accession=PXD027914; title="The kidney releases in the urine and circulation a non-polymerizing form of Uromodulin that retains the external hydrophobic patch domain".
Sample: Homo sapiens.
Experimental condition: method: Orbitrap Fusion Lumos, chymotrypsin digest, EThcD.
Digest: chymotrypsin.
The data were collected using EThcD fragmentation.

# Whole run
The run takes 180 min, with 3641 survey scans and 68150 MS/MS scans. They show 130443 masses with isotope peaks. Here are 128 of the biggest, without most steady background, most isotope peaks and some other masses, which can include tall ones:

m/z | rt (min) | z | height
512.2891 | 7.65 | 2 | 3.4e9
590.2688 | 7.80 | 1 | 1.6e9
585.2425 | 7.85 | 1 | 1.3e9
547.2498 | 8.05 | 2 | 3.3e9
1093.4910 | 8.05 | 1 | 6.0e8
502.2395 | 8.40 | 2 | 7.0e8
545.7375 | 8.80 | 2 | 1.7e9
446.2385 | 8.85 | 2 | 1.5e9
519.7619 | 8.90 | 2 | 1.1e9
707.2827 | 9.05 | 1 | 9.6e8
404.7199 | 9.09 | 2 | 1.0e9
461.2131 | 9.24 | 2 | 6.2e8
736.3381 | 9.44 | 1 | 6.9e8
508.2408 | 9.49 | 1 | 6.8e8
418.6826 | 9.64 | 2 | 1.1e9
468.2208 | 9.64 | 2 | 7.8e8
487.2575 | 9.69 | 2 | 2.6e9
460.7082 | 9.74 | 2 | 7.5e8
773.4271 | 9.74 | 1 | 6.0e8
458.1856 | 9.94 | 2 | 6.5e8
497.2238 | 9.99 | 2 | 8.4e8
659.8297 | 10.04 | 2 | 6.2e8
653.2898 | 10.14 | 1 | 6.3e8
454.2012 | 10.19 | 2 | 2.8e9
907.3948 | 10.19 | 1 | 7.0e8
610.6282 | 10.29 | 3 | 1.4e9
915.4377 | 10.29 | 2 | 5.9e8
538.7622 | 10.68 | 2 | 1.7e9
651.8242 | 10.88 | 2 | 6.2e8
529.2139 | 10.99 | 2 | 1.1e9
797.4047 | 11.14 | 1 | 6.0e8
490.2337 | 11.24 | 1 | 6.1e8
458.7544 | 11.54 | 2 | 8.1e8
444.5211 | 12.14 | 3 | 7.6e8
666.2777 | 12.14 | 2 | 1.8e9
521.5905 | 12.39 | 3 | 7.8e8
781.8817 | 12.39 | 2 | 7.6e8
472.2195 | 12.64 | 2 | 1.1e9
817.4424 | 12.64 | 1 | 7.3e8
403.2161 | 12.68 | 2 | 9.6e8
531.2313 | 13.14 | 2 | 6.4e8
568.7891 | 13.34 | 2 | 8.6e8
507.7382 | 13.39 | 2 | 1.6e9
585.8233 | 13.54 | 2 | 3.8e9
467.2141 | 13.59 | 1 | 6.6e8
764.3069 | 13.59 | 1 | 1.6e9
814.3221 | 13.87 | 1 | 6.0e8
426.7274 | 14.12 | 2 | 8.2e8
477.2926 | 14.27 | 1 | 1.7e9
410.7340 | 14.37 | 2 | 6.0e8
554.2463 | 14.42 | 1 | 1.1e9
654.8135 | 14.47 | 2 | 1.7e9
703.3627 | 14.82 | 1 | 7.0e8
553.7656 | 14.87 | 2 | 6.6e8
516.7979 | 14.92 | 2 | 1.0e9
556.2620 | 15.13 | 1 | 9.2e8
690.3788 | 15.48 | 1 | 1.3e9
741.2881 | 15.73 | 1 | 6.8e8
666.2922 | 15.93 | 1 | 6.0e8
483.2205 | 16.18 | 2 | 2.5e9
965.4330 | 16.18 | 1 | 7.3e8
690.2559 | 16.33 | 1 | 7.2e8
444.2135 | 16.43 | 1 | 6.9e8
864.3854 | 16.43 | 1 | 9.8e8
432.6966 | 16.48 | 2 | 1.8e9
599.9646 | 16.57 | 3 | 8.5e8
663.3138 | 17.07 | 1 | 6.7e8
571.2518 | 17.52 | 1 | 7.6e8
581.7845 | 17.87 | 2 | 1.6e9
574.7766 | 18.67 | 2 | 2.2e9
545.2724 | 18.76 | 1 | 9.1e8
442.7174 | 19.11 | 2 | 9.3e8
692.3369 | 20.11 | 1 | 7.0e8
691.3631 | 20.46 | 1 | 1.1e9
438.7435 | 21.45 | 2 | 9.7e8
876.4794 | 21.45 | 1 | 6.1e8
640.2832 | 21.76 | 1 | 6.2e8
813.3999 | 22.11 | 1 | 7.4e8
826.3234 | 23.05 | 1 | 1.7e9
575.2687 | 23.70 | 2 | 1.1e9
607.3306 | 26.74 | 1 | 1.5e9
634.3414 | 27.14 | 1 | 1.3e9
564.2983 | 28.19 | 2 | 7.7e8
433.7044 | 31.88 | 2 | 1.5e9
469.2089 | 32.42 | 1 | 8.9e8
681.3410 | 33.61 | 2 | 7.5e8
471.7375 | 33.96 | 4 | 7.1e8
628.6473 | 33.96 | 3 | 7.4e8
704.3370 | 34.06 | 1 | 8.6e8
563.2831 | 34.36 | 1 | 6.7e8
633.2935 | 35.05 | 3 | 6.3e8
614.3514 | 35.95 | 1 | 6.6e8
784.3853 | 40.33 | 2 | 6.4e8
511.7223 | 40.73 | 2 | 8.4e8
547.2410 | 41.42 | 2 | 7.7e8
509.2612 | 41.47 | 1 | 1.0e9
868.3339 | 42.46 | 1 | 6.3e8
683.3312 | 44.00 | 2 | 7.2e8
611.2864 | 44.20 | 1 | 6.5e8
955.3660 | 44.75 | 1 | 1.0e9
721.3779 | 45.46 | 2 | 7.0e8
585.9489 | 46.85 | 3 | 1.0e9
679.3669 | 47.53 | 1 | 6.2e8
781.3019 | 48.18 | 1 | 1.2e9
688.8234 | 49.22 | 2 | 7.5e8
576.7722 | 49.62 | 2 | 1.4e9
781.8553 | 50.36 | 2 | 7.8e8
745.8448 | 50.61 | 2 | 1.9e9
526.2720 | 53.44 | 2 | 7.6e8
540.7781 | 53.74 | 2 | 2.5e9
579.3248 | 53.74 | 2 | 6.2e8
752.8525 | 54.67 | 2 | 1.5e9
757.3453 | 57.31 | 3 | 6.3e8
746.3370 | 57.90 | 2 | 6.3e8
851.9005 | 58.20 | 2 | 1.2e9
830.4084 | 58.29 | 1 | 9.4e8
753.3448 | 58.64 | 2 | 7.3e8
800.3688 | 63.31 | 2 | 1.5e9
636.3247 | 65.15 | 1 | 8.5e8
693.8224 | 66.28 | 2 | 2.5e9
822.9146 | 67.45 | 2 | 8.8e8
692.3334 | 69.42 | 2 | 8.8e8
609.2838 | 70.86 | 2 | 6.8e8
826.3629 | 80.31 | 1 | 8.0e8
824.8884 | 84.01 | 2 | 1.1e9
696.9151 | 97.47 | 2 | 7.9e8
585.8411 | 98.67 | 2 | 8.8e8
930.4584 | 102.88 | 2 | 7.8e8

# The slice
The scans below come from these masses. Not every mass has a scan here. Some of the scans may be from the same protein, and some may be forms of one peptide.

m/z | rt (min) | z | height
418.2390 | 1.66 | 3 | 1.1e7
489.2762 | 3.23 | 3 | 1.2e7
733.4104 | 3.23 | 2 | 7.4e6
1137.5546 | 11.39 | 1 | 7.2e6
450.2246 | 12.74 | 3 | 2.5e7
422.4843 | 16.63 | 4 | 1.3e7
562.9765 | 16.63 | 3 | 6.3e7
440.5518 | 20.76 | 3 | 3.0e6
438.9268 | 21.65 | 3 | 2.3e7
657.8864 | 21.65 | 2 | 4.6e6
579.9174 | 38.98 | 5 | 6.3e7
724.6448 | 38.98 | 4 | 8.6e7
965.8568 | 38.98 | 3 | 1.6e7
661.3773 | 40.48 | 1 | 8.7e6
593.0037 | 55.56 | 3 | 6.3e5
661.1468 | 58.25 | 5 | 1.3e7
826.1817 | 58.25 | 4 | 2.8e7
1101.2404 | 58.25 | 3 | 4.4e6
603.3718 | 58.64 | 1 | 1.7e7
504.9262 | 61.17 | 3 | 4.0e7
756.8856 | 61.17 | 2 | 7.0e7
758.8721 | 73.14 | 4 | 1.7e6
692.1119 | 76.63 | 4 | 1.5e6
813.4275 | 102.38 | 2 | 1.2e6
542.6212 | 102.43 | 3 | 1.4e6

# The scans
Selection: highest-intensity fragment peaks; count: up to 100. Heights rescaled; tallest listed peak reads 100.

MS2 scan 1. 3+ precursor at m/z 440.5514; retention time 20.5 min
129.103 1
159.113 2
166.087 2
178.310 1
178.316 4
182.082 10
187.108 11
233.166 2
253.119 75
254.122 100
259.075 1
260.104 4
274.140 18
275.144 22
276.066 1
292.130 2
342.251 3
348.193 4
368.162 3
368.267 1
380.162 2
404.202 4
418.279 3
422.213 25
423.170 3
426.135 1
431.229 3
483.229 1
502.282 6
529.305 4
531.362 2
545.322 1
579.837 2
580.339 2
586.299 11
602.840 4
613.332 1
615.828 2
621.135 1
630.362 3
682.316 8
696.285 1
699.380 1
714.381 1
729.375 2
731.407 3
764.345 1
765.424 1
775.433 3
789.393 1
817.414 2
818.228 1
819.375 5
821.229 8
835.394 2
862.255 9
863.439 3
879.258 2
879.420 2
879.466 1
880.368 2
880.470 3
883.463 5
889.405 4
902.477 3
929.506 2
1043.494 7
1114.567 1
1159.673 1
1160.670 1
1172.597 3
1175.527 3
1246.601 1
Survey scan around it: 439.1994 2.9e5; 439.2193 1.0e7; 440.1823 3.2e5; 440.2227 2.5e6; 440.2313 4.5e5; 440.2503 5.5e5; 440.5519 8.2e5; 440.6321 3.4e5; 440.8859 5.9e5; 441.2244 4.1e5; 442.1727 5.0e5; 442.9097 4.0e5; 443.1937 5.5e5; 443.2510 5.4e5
Sequences that fit: {"KVPC[+57.0215]HFPC[+57.0215]KF": "probable, 90%"}
Fragment ions: y(1) 166.087, y(6) 835.394, z(5) 682.316, z(6) 819.375, z(9) 1175.527, c(3) 342.251, c(4) 502.282, c(7) 883.463, c(8) 1043.494, c(9) 2+ 586.299

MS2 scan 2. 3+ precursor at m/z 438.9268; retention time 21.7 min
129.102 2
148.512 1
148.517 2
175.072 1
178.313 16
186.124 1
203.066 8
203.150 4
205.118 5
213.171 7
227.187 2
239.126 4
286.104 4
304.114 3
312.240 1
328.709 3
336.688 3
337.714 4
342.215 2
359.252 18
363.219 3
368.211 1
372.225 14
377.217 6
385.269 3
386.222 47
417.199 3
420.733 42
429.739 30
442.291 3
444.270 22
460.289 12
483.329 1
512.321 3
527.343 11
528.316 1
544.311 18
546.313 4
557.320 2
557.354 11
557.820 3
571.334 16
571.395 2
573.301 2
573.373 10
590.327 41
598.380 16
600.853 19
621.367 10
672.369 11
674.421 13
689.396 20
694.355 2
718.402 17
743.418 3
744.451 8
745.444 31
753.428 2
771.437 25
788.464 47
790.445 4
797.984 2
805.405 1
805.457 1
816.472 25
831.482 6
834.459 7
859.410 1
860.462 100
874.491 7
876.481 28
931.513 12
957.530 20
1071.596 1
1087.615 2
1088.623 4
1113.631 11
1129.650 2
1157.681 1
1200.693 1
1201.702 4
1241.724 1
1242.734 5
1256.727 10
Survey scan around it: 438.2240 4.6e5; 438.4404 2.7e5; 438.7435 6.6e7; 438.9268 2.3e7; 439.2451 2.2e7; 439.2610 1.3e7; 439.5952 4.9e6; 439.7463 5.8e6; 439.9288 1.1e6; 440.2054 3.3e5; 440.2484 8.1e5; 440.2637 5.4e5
Sequences that fit: {"GKRAPAFEGRIL": "secure, 99%"}
Fragment ions: y(7) 805.457, y(10) 1129.650, z(3) 385.269, z(4) 442.291, z(5) 571.334, z(6) 718.402, z(9) 957.530, z(10) 1113.631, z(10) 2+ 557.320, z(11) 1241.724, z(11) 2+ 621.367, b(2) 186.124, c(2) 203.150, c(3) 359.252, c(5) 527.343, c(6) 598.380, c(7) 745.444, c(8) 874.491, c(9) 931.513, c(10) 1087.615, c(10) 2+ 544.311, c(11) 1200.693, c(11) 2+ 600.853, z(7)+H 790.445, z(11)+H 1242.734

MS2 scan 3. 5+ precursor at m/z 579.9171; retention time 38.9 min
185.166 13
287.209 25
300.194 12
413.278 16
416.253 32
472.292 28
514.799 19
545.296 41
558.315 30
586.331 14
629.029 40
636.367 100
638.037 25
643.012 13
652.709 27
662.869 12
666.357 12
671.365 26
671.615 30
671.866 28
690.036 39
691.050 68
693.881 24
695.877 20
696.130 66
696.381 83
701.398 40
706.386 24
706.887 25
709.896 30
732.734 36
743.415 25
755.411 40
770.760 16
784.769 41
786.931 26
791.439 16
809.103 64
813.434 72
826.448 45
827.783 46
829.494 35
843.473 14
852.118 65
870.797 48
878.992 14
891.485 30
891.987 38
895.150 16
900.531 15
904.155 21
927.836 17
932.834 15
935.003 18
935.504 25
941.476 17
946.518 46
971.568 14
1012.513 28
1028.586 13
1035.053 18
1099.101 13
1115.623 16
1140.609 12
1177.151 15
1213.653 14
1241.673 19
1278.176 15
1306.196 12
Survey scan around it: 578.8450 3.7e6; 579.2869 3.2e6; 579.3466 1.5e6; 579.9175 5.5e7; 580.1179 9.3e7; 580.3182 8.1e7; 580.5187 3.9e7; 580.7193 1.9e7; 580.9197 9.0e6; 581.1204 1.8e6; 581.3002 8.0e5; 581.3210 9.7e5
Sequences that fit: {"VAVEERKAAGSRDVSLAKADAAPDEKVL": "secure, 99%"}
Fragment ions: y(27) 3+ 932.834, z(4) 472.292, z(7) 755.411, z(8) 826.448, z(9) 941.476, z(10) 1012.513, z(11) 1140.609, z(13) 2+ 662.869, z(14) 2+ 706.386, z(16) 2+ 813.434, z(17) 2+ 891.485, z(18) 2+ 935.003, z(20) 3+ 666.357, z(21) 3+ 690.036, z(23) 3+ 784.769, z(24) 3+ 827.783, z(25) 3+ 870.797, b(22) 3+ 732.734, c(3) 287.209, c(4) 416.253, c(5) 545.296, c(6) 701.398, c(7) 829.494, c(8) 900.531, c(9) 971.568, c(10) 1028.586, c(10) 2+ 514.799, c(11) 1115.623, c(11) 2+ 558.315, c(12) 2+ 636.367, c(13) 2+ 693.881, c(14) 2+ 743.415, c(15) 2+ 786.931, c(16) 2+ 843.473, c(17) 2+ 878.992, c(17) 3+ 586.331, c(18) 3+ 629.029, c(19) 3+ 652.709, c(20) 3+ 691.050, c(23) 3+ 770.760, c(24) 3+ 809.103, c(25) 3+ 852.118, c(27) 3+ 927.836, int(VSL) 300.194, z(14) 2+ isotope 706.887, z(17) 2+ isotope 891.987, z(18) 2+ isotope 935.504

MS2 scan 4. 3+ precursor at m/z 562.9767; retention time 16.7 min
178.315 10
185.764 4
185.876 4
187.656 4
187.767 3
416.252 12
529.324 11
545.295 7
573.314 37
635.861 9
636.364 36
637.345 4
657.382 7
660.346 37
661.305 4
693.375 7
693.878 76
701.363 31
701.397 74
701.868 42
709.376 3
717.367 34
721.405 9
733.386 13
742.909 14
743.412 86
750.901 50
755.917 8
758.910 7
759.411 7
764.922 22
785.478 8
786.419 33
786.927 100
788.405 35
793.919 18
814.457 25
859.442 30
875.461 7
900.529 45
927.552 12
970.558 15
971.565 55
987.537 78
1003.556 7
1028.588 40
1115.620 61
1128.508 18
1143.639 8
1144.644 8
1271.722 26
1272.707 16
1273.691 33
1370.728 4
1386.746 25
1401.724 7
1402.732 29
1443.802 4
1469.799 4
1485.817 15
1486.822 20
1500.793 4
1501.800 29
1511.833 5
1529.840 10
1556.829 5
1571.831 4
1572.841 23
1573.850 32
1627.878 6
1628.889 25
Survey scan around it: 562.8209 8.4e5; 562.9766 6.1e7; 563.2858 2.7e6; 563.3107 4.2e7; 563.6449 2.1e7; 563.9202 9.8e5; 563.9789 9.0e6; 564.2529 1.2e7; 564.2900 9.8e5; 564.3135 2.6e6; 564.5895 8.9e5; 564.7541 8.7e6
Relative to scan 3, the neutral mass is about 1208.64 Da lighter. The peaks in common include scan 3's c(8), c(9), c(10), c(11), c(12) 2+, c(13) 2+, c(14) 2+ and c(15) 2+.
Sequences that fit: {"VAVEERKAAGSRDVSL": "secure, 99%"}
Fragment ions: y(7) 733.386, y(9) 875.461, y(10) 1003.556, y(13) 2+ 709.376, y(14) 2+ 758.910, z(5) 573.314, z(6) 660.346, z(7) 717.367, z(8) 788.405, z(9) 859.442, z(10) 987.537, z(11) 1143.639, z(13) 1401.724, z(13) 2+ 701.363, z(14) 1500.793, z(14) 2+ 750.901, z(15) 1571.831, z(15) 2+ 786.419, c(4) 416.252, c(5) 545.295, c(6) 701.397, c(8) 900.529, c(9) 971.565, c(10) 1028.588, c(11) 1115.620, c(12) 1271.722, c(12) 2+ 636.364, c(13) 1386.746, c(13) 2+ 693.878, c(14) 1485.817, c(14) 2+ 743.412, c(15) 1572.841, c(15) 2+ 786.927, z(11)+H 1144.644, z(12)+H 1273.691, z(13)+H 1402.732, z(14)+H 1501.800, c(9)-H 970.558, z(13) 2+ isotope 701.868, y(14) 2+ isotope 759.411, c(14) isotope 1486.822, c(15) isotope 1573.850

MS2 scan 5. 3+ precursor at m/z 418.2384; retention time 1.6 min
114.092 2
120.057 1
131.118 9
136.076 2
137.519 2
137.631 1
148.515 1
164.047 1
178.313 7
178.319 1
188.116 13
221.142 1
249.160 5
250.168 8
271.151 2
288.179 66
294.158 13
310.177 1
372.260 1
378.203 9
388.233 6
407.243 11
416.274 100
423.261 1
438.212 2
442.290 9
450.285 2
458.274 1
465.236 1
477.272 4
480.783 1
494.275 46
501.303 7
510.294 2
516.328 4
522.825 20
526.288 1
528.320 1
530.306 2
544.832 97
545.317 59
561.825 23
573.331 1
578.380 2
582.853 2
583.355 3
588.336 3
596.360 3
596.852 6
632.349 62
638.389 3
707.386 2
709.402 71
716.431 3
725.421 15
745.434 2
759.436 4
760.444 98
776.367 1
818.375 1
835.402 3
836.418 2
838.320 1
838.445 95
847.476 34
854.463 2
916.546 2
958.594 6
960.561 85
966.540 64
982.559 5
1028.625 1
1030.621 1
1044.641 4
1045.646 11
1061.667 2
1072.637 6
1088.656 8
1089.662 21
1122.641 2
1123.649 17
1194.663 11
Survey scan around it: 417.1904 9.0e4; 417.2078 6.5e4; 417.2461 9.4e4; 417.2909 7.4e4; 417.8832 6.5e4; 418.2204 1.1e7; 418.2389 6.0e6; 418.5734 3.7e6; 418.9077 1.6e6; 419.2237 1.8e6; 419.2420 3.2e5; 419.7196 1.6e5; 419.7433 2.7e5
Sequences that fit: {"NRKESKSIKY": "secure, 99%"}
Fragment ions: y(2) 310.177, y(3) 423.261, y(4) 510.294, y(5) 638.389, y(6) 725.421, y(7) 854.463, y(8) 982.559, z(2) 294.158, z(3) 407.243, z(4) 494.275, z(6) 709.402, z(7) 838.445, z(8) 966.540, z(9) 1122.641, z(9) 2+ 561.825, b(2) 271.151, c(2) 288.179, c(3) 416.274, c(4) 545.317, c(5) 632.349, c(6) 760.444, c(7) 847.476, c(8) 960.561, c(8) 2+ 480.783, c(9) 1088.656, c(9) 2+ 544.832, z(9)+H 1123.649, c(6)-H 759.436, immonium Y 136.076

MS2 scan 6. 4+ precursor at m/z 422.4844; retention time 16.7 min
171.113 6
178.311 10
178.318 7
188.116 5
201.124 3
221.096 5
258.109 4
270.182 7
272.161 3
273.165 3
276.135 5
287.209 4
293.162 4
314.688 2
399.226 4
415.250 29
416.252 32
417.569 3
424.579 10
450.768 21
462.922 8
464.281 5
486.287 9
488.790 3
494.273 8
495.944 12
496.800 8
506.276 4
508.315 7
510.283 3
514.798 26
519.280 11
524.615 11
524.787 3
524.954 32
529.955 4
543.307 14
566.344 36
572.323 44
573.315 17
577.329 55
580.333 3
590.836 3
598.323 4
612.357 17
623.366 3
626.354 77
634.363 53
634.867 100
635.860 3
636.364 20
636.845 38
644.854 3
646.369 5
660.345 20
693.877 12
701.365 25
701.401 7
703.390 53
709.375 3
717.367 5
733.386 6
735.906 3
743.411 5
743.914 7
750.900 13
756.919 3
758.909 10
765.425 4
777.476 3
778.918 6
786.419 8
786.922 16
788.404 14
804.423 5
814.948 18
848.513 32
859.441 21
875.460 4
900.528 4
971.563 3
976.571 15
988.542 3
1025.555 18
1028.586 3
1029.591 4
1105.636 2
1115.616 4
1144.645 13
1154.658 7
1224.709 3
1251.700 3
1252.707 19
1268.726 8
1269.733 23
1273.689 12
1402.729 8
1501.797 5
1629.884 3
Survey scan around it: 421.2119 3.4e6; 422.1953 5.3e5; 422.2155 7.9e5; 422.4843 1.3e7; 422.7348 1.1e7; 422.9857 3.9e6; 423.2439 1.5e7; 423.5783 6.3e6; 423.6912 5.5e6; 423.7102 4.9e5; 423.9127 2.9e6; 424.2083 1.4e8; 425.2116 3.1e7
Same neutral mass as scan 4, in a different charge state and at about the same time. Recurring here: that scan's z(5), z(6), z(7), z(8), z(9), z(13) 2+, z(14) 2+ and z(15) 2+.
Sequences that fit: {"VAVEERKAAGSRDVSL": "secure, 99%"}
Fragment ions: y(7) 733.386, y(8) 804.423, y(9) 875.460, y(11) 2+ 580.333, y(12) 2+ 644.854, y(13) 2+ 709.375, y(14) 2+ 758.909, y(15) 3+ 529.955, z(5) 573.315, z(6) 660.345, z(7) 717.367, z(8) 788.404, z(9) 859.441, z(10) 2+ 494.273, z(11) 2+ 572.323, z(12) 2+ 636.845, z(13) 2+ 701.365, z(14) 2+ 750.900, z(15) 2+ 786.419, z(15) 3+ 524.615, b(2) 171.113, b(3) 270.182, b(4) 399.226, b(15) 3+ 519.280, c(3) 287.209, c(4) 416.252, c(6) 701.401, c(7) 2+ 415.250, c(8) 900.528, c(8) 2+ 450.768, c(9) 971.563, c(9) 2+ 486.287, c(10) 1028.586, c(10) 2+ 514.798, c(11) 1115.616, c(12) 2+ 636.364, c(12) 3+ 424.579, c(13) 2+ 693.877, c(13) 3+ 462.922, c(14) 2+ 743.411, c(14) 3+ 495.944, c(15) 2+ 786.922, c(15) 3+ 524.954, y(2)-H2O 201.124, z(10)+H 988.542, z(11)+H 1144.645, z(12)+H 1273.689, z(13)+H 1402.729, z(14)+H 1501.797, c(14) 2+ isotope 743.914, c(10) isotope 1029.591

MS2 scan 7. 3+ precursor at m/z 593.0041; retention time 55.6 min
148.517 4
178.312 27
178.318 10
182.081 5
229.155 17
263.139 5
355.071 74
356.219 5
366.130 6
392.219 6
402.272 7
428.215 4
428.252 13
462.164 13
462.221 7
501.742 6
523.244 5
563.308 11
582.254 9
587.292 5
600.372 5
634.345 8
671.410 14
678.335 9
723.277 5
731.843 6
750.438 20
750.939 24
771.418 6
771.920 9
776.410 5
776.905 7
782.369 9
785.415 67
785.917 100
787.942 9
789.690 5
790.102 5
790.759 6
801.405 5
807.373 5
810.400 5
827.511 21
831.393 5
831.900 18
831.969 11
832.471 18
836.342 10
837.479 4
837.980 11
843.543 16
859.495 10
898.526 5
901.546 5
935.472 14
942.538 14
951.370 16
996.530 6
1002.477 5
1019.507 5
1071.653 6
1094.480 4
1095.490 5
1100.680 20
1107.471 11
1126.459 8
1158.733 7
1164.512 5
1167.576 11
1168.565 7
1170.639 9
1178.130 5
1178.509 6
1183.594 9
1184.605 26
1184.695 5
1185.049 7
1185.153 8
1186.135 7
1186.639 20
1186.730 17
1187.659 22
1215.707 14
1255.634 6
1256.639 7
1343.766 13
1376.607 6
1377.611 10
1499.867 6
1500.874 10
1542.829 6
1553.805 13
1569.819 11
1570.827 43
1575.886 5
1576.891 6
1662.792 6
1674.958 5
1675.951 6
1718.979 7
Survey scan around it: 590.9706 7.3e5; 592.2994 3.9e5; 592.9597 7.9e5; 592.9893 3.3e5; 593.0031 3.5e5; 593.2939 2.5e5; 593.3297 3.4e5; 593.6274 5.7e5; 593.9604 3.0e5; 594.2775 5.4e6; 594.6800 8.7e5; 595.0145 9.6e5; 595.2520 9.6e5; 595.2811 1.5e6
Sequences that fit: {"SVVITGLRKEDAGRYL": "probable, 90%"}
Fragment ions: z(5) 563.308, z(6) 678.335, z(7) 807.373, z(8) 935.472, z(14) 2+ 787.942, z(15) 2+ 837.479, c(8) 843.543, c(10) 1100.680, c(11) 1215.707, c(13) 1343.766, c(14) 1499.867, c(14) 2+ 750.438, c(15) 2+ 831.969, z(14)+H 1575.886, z(15)+H 1674.958, c(14) 2+ isotope 750.939, c(15) 2+ isotope 832.471, c(14) isotope 1500.874, z(14)+H isotope 1576.891, z(15)+H isotope 1675.951

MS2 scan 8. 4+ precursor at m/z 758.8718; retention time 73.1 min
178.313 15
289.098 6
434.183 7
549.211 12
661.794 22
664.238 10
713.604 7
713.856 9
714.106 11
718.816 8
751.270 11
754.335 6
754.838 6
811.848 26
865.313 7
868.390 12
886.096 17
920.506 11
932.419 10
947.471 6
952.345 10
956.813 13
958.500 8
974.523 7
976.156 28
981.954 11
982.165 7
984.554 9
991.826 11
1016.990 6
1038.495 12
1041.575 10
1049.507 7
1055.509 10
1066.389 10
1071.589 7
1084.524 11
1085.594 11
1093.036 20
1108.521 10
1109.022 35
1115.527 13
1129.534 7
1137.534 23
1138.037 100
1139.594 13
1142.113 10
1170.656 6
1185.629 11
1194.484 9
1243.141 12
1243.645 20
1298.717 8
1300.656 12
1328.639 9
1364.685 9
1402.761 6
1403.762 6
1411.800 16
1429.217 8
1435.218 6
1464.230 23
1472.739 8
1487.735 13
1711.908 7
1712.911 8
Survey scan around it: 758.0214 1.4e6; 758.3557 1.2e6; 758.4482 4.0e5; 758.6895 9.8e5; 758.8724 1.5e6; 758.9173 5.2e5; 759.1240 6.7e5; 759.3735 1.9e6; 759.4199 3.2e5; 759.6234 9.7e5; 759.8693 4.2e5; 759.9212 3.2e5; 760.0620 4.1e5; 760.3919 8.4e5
Sequences that fit: {"C[+57.0215]QAGDDSNSNKKNADLQVLKPEPELVY": "secure, 99%"}
Fragment ions: y(8) 974.523, z(8) 958.500, z(9) 1071.589, z(10) 1170.656, z(11) 1298.717, z(12) 1411.800, z(15) 1711.908, z(16) 2+ 920.506, z(17) 2+ 984.554, z(18) 2+ 1041.575, z(20) 2+ 1142.113, z(21) 2+ 1185.629, z(22) 2+ 1243.141, z(23) 2+ 1300.656, z(25) 2+ 1364.685, b(2) 289.098, c(4) 434.183, c(5) 549.211, c(6) 664.238, c(7) 751.270, c(8) 865.313, c(9) 952.345, c(10) 1066.389, c(11) 1194.484, c(12) 2+ 661.794, c(13) 2+ 718.816, c(14) 2+ 754.335, c(15) 2+ 811.848, c(16) 2+ 868.390, c(17) 2+ 932.419, c(18) 2+ 981.954, c(19) 2+ 1038.495, c(24) 2+ 1328.639, c(24) 3+ 886.096, c(26) 3+ 956.813, z(15)+H 1712.911, c(14) 2+ isotope 754.838, z(22) 2+ isotope 1243.645

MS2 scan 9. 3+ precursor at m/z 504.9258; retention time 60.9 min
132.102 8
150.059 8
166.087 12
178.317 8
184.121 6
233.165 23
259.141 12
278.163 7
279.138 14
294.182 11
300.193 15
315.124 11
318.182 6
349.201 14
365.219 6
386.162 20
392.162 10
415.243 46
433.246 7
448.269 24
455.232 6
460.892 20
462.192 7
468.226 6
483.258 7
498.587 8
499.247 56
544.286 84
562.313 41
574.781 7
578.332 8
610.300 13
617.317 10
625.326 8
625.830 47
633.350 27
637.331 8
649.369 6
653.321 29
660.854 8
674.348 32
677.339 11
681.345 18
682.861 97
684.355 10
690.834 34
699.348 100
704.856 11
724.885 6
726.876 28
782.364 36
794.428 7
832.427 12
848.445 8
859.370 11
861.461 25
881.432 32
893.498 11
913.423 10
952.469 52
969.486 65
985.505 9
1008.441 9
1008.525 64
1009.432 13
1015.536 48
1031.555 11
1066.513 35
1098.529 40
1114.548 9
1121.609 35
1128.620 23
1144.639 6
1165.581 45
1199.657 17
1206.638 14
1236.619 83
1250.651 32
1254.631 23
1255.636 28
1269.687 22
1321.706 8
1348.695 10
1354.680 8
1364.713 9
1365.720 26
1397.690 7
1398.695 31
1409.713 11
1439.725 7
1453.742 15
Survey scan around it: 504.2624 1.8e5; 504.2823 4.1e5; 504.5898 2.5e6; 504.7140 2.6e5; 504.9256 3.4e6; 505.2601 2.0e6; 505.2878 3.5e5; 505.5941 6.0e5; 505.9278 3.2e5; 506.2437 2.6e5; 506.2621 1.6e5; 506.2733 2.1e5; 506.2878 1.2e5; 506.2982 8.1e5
Sequences that fit: {"HC[+57.0215]ALGPEVANVAKF": "secure, 99%"}
Fragment ions: y(1) 166.087, y(2) 294.182, y(3) 365.219, y(5) 578.332, y(6) 649.369, y(10) 1031.555, y(11) 1144.639, z(2) 278.163, z(3) 349.201, z(4) 448.269, z(5) 562.313, z(6) 633.350, z(8) 861.461, z(10) 1015.536, z(11) 1128.620, z(12) 1199.657, b(9) 2+ 468.226, b(11) 2+ 574.781, b(12) 2+ 610.300, b(13) 2+ 674.348, c(2) 315.124, c(3) 386.162, c(4) 499.247, c(6) 653.321, c(7) 782.364, c(8) 881.432, c(9) 952.469, c(10) 1066.513, c(11) 1165.581, c(12) 1236.619, c(13) 1364.713, c(13) 2+ 682.861

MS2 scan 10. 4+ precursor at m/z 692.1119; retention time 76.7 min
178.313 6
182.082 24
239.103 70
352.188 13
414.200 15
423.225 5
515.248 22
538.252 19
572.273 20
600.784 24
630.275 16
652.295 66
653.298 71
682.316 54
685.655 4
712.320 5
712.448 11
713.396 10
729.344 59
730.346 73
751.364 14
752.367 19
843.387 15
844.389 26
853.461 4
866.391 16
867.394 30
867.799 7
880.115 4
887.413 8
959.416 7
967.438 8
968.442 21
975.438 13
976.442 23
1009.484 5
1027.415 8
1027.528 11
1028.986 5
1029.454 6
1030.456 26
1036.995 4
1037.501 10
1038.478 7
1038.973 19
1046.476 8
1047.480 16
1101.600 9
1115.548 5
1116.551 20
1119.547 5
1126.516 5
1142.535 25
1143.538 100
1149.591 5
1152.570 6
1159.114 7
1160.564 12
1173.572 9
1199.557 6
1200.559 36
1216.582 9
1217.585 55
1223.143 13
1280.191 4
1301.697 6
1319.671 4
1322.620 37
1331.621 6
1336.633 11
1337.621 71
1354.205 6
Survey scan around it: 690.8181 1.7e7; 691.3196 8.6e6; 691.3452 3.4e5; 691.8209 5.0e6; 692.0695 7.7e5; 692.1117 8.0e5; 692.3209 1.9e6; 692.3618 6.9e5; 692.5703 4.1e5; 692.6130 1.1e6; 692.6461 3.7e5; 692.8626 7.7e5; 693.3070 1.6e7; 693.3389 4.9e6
Sequences that fit: {"LNPQDKDGSFSVVITGLRKEDAGRY": "probable, 90%"}
Fragment ions: y(1) 182.082, z(19) 2+ 1027.528, c(6) 713.396, c(10) 1119.547, c(20) 2+ 1101.600, c(21) 2+ 1159.114, c(23) 2+ 1223.143, c(24) 3+ 867.799
Likely interfering peptide: INDATDVNDALGY (2+), giving y(2) 239.103, y(3) 352.188, b(4) 414.200, y(4) 423.225, b(5) 515.248, y(5) 538.252, b(6) 630.275, y(6) 652.295, b(7) 729.344, y(7) 751.364, b(8) 843.387, y(8) 866.391, y(9) 967.438, b(10) 1029.454, y(10) 1038.478, b(11) 1142.535, b(12) 1199.557

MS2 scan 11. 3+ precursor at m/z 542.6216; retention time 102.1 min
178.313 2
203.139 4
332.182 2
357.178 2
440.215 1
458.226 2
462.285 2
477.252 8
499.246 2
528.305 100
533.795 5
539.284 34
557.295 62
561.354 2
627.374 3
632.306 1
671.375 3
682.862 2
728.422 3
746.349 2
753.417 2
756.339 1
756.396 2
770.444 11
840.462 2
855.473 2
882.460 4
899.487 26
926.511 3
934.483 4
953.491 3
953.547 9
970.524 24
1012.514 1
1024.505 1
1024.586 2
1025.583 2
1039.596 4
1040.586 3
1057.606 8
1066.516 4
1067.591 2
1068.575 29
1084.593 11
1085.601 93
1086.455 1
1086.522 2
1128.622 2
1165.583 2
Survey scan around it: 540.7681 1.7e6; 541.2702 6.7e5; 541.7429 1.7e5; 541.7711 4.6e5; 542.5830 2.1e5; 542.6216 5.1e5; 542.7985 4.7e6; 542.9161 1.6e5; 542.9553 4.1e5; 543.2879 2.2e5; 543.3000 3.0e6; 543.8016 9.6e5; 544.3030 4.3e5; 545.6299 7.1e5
Compared with scan 9, this peptide measures about 113.09 Da heavier. The peaks in common include scan 9's c(4), c(10), c(11) and c(13) 2+. Shifted by that mass: scan 9's z(3) to 462.285 (z(4) here), z(4) to 561.354 (z(5) here), z(10) to 1128.622 (z(11) here).
Sequences that fit: {"HC[+57.0215]ALGPEVANVAKFL": "probable, 90%"}
Fragment ions: z(4) 462.285, z(5) 561.354, z(11) 1128.622, c(4) 499.246, c(10) 1066.516, c(11) 1165.583, c(13) 2+ 682.862, c(14) 2+ 756.396
Likely interfering peptide: DLQTVPVEAL (2+), giving y(2) 203.139, y(3) 332.182, b(3) 357.178, b(4) 458.226, y(5) 528.305, b(5) 557.295, y(6) 627.374, y(7) 728.422, b(7) 753.417, b(8) 882.460, b(9) 953.491

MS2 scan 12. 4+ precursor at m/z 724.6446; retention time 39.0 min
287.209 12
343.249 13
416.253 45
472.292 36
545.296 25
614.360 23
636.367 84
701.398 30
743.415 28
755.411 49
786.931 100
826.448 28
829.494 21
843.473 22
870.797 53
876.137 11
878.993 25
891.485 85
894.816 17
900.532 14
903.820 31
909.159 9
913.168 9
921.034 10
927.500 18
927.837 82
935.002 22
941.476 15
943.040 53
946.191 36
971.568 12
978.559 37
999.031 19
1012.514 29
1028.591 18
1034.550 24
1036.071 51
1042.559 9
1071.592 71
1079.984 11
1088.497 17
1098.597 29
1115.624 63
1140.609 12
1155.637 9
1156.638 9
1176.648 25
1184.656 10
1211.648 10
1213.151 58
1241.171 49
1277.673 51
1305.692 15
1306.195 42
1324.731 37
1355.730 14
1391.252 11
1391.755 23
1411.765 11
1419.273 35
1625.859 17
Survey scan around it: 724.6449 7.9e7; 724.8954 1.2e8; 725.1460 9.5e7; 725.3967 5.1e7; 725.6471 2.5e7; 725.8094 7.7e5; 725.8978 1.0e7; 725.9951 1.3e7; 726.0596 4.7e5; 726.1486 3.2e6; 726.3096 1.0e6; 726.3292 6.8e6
Same neutral mass as scan 3, at another charge and at about the same time. The peaks in common include that scan's z(7), z(8), z(9), z(10), z(11), z(17) 2+, z(18) 2+ and z(25) 3+.
Sequences that fit: {"VAVEERKAAGSRDVSLAKADAAPDEKVL": "secure, 99%"}
Fragment ions: y(11) 1156.638, y(21) 2+ 1042.559, y(23) 2+ 1184.656, y(25) 3+ 876.137, y(26) 3+ 909.159, z(3) 343.249, z(4) 472.292, z(7) 755.411, z(8) 826.448, z(9) 941.476, z(10) 1012.514, z(11) 1140.609, z(12) 1211.648, z(13) 1324.731, z(14) 1411.765, z(16) 1625.859, z(17) 2+ 891.485, z(18) 2+ 935.002, z(20) 2+ 999.031, z(21) 2+ 1034.550, z(23) 2+ 1176.648, z(24) 2+ 1241.171, z(25) 2+ 1305.692, z(25) 3+ 870.797, z(26) 3+ 903.820, z(27) 3+ 927.500, b(11) 1098.597, c(3) 287.209, c(4) 416.253, c(5) 545.296, c(6) 701.398, c(7) 829.494, c(8) 900.532, c(9) 971.568, c(10) 1028.591, c(11) 1115.624, c(12) 2+ 636.367, c(14) 2+ 743.415, c(15) 2+ 786.931, c(16) 2+ 843.473, c(17) 2+ 878.993, c(18) 2+ 943.040, c(19) 2+ 978.559, c(20) 2+ 1036.071, c(21) 2+ 1071.592, c(23) 2+ 1155.637, c(24) 2+ 1213.151, c(25) 2+ 1277.673, c(26) 3+ 894.816, c(27) 2+ 1391.252, c(27) 3+ 927.837, z(25) 2+ isotope 1306.195, c(27) 2+ isotope 1391.755

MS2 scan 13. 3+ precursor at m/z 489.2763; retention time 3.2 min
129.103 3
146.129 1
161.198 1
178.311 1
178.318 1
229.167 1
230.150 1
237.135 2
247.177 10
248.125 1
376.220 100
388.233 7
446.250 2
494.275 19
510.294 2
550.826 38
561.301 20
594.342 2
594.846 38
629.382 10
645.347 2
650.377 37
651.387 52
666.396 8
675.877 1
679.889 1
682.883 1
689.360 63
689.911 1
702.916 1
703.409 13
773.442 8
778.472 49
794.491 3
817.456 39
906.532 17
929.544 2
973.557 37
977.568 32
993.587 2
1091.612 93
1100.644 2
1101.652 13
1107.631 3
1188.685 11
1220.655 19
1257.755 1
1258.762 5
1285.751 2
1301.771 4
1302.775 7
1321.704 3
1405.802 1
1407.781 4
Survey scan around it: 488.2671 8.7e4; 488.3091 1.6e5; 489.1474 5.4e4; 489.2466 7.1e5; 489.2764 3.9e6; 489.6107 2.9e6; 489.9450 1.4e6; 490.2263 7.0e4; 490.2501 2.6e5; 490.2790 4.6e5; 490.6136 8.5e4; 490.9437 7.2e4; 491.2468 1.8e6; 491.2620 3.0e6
Sequences that fit: {"KTENAQKRKSLY": "secure, 99%"}
Fragment ions: y(4) 510.294, y(5) 666.396, y(6) 794.491, y(8) 993.587, y(9) 1107.631, z(4) 494.275, z(5) 650.377, z(6) 778.472, z(7) 906.532, z(8) 977.568, z(9) 1091.612, z(10) 1220.655, z(11) 1321.704, b(2) 230.150, c(1) 146.129, c(2) 247.177, c(3) 376.220, c(5) 561.301, c(6) 689.360, c(7) 817.456, c(8) 973.557, c(9) 1101.652, c(10) 1188.685, c(10) 2+ 594.846, c(11) 1301.771, c(11) 2+ 651.387, c(9)-H 1100.644

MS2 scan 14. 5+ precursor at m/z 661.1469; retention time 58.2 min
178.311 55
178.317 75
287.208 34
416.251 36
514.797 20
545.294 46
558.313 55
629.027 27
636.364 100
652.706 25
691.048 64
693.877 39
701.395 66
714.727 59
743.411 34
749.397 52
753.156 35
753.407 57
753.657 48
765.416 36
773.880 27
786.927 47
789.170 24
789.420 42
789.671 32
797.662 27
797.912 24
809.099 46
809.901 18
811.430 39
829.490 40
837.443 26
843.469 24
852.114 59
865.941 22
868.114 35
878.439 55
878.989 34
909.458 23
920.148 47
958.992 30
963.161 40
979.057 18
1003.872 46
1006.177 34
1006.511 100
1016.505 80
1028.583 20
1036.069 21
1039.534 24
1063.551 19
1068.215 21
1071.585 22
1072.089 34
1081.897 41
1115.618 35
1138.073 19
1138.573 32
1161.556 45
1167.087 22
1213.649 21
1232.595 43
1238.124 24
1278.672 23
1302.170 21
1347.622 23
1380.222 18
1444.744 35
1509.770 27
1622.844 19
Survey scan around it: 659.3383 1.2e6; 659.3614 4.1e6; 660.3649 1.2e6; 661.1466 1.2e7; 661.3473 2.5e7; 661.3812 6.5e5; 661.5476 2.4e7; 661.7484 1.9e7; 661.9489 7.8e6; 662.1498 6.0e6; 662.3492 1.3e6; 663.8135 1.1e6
Compared with scan 12, the neutral mass is about 406.15 Da heavier. Recurring here: scan 12's c(11), c(12) 2+, c(14) 2+, c(15) 2+, c(16) 2+, c(17) 2+, c(20) 2+ and c(21) 2+. Shifted by that mass: scan 12's z(3) to 749.397 (z(7) here), z(4) to 878.439 (z(8) here), z(7) to 1161.556 (z(11) here), z(8) to 1232.595 (z(12) here), z(9) to 1347.622 (z(13) here).
Sequences that fit: {"VAVEERKAAGSRDVSLAKADAAPDEKVLDSGF": "secure, 99%"}
Fragment ions: y(7) 765.416, y(31) 3+ 1068.215, z(7) 749.397, z(8) 878.439, z(11) 1161.556, z(12) 1232.595, z(13) 1347.622, z(15) 2+ 773.880, z(17) 2+ 865.941, z(18) 2+ 909.458, z(19) 2+ 958.992, z(20) 2+ 1016.505, z(22) 2+ 1138.073, z(26) 3+ 868.114, z(27) 3+ 920.148, z(28) 3+ 963.161, z(29) 3+ 1006.177, c(3) 287.208, c(4) 416.251, c(5) 545.294, c(6) 701.395, c(7) 829.490, c(10) 1028.583, c(10) 2+ 514.797, c(11) 1115.618, c(11) 2+ 558.313, c(12) 2+ 636.364, c(13) 2+ 693.877, c(14) 2+ 743.411, c(15) 2+ 786.927, c(16) 2+ 843.469, c(17) 2+ 878.989, c(18) 3+ 629.027, c(19) 3+ 652.706, c(20) 2+ 1036.069, c(20) 3+ 691.048, c(21) 2+ 1071.585, c(21) 3+ 714.727, c(24) 3+ 809.099, c(25) 3+ 852.114, c(29) 3+ 1003.872, z(29) 3+ isotope 1006.511, c(21) 2+ isotope 1072.089, z(22) 2+ isotope 1138.573

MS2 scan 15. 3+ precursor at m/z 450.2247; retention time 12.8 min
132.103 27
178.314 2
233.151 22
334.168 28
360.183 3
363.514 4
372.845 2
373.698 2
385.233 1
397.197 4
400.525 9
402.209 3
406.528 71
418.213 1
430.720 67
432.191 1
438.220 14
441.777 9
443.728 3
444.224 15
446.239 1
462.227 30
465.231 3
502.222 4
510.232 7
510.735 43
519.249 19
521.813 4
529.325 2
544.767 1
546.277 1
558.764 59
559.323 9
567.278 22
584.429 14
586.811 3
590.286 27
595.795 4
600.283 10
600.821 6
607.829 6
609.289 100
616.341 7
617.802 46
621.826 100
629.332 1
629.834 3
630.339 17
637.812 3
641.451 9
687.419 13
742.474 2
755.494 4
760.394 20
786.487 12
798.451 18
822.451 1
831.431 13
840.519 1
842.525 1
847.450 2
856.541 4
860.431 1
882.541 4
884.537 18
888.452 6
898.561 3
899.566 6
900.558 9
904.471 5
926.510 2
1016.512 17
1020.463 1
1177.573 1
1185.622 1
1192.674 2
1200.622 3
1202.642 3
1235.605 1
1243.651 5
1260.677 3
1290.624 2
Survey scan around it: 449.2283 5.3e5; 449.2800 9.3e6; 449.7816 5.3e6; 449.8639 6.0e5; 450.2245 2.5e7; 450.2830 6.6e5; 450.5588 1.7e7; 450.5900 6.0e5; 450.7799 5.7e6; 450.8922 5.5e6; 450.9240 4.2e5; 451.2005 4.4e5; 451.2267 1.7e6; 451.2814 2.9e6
Sequences that fit: {"C[+57.0215]RQGARGGC[+57.0215]ITL": "secure, 99%"}
Fragment ions: y(1) 132.103, y(2) 233.151, y(8) 847.450, y(9) 904.471, z(7) 760.394, z(8) 831.431, z(9) 888.452, z(10) 1016.512, z(11) 2+ 586.811, b(4) 502.222, b(10) 2+ 558.764, b(11) 2+ 609.289, c(2) 334.168, c(3) 462.227, c(4) 519.249, c(5) 590.286, c(6) 2+ 373.698, c(7) 2+ 402.209, c(8) 860.431, c(8) 2+ 430.720, c(9) 1020.463, c(9) 2+ 510.735, c(10) 2+ 567.278, c(11) 2+ 617.802, b(11)-H2O 2+ 600.283, p-H2O 3+ 444.224, int(GC[+57.0215]IT) 432.191

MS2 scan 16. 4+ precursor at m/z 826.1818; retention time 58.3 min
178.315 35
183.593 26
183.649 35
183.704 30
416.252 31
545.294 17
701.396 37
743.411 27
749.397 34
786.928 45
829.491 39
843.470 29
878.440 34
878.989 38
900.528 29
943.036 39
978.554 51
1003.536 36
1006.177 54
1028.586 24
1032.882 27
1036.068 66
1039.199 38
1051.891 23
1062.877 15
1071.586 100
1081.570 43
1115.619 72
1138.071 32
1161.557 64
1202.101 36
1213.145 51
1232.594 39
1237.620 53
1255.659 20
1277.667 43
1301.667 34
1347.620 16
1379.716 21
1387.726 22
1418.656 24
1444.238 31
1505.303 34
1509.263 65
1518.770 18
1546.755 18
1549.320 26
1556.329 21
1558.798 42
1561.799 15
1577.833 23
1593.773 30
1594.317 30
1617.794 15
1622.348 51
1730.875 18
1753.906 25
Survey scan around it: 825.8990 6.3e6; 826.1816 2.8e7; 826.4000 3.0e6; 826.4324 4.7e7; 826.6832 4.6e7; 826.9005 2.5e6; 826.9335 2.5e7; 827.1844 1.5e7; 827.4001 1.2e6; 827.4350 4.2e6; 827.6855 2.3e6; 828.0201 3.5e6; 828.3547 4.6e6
The same neutral mass as scan 14, at another charge and at about the same time. Shared peaks include that scan's c(21) 2+, z(7), z(8), z(11), z(12), z(13), z(22) 2+ and z(29) 3+.
Sequences that fit: {"VAVEERKAAGSRDVSLAKADAAPDEKVLDSGF": "secure, 99%"}
Fragment ions: y(27) 2+ 1387.726, z(7) 749.397, z(8) 878.440, z(11) 1161.557, z(12) 1232.594, z(13) 1347.620, z(14) 1418.656, z(15) 1546.755, z(16) 1617.794, z(17) 1730.875, z(22) 2+ 1138.071, z(24) 2+ 1202.101, z(25) 2+ 1237.620, z(26) 2+ 1301.667, z(27) 2+ 1379.716, z(28) 2+ 1444.238, z(29) 3+ 1006.177, z(30) 3+ 1039.199, z(31) 3+ 1062.877, c(4) 416.252, c(5) 545.294, c(6) 701.396, c(7) 829.491, c(8) 900.528, c(10) 1028.586, c(11) 1115.619, c(14) 2+ 743.411, c(15) 2+ 786.928, c(16) 2+ 843.470, c(17) 2+ 878.989, c(18) 2+ 943.036, c(19) 2+ 978.554, c(20) 2+ 1036.068, c(21) 2+ 1071.586, c(24) 2+ 1213.145, c(25) 2+ 1277.667, c(29) 2+ 1505.303, c(30) 3+ 1032.882, c(31) 3+ 1051.891, b(11)-NH3 1081.570

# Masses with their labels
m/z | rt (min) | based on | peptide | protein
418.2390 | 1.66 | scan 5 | NRKESKSIKY | PIGR
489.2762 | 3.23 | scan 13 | KTENAQKRKSLY | PIGR
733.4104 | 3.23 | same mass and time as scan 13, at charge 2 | KTENAQKRKSLY | PIGR
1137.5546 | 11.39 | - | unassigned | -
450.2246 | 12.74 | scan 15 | C[+57.0215]RQGARGGC[+57.0215]ITL | PIGR
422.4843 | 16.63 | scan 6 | VAVEERKAAGSRDVSL | PIGR
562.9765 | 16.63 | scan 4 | VAVEERKAAGSRDVSL | PIGR
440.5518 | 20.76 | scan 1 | KVPC[+57.0215]HFPC[+57.0215]KF | PIGR
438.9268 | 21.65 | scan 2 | GKRAPAFEGRIL | PIGR
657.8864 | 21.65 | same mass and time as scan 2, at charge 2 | GKRAPAFEGRIL | PIGR
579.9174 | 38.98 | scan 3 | VAVEERKAAGSRDVSLAKADAAPDEKVL | PIGR
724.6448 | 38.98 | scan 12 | VAVEERKAAGSRDVSLAKADAAPDEKVL | PIGR
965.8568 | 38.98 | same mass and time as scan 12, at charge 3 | VAVEERKAAGSRDVSLAKADAAPDEKVL | PIGR
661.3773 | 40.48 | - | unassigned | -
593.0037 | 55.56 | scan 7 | SVVITGLRKEDAGRYL | PIGR
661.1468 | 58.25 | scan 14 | VAVEERKAAGSRDVSLAKADAAPDEKVLDSGF | PIGR
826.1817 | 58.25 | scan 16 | VAVEERKAAGSRDVSLAKADAAPDEKVLDSGF | PIGR
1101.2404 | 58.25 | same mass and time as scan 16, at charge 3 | VAVEERKAAGSRDVSLAKADAAPDEKVLDSGF | PIGR
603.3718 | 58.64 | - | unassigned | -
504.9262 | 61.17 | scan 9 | HC[+57.0215]ALGPEVANVAKF | PIGR
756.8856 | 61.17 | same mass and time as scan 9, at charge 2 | HC[+57.0215]ALGPEVANVAKF | PIGR
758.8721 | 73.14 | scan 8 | C[+57.0215]QAGDDSNSNKKNADLQVLKPEPELVY | PIGR
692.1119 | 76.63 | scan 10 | LNPQDKDGSFSVVITGLRKEDAGRY | PIGR
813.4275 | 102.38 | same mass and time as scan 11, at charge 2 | HC[+57.0215]ALGPEVANVAKFL | PIGR
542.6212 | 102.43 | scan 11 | HC[+57.0215]ALGPEVANVAKFL | PIGR

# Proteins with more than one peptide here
- Scans 1, 2, 3, 4, 5, 6, 7, 8, 9, 10, 11, 12, 13, 14, 15 and 16: 13 peptides of Polymeric immunoglobulin receptor (PIGR, P01833). These scans cover residues 56-67, 155-166, 220-246, 256-270, 287-324, 374-383, 479-488 and 560-591 of its 764 residues.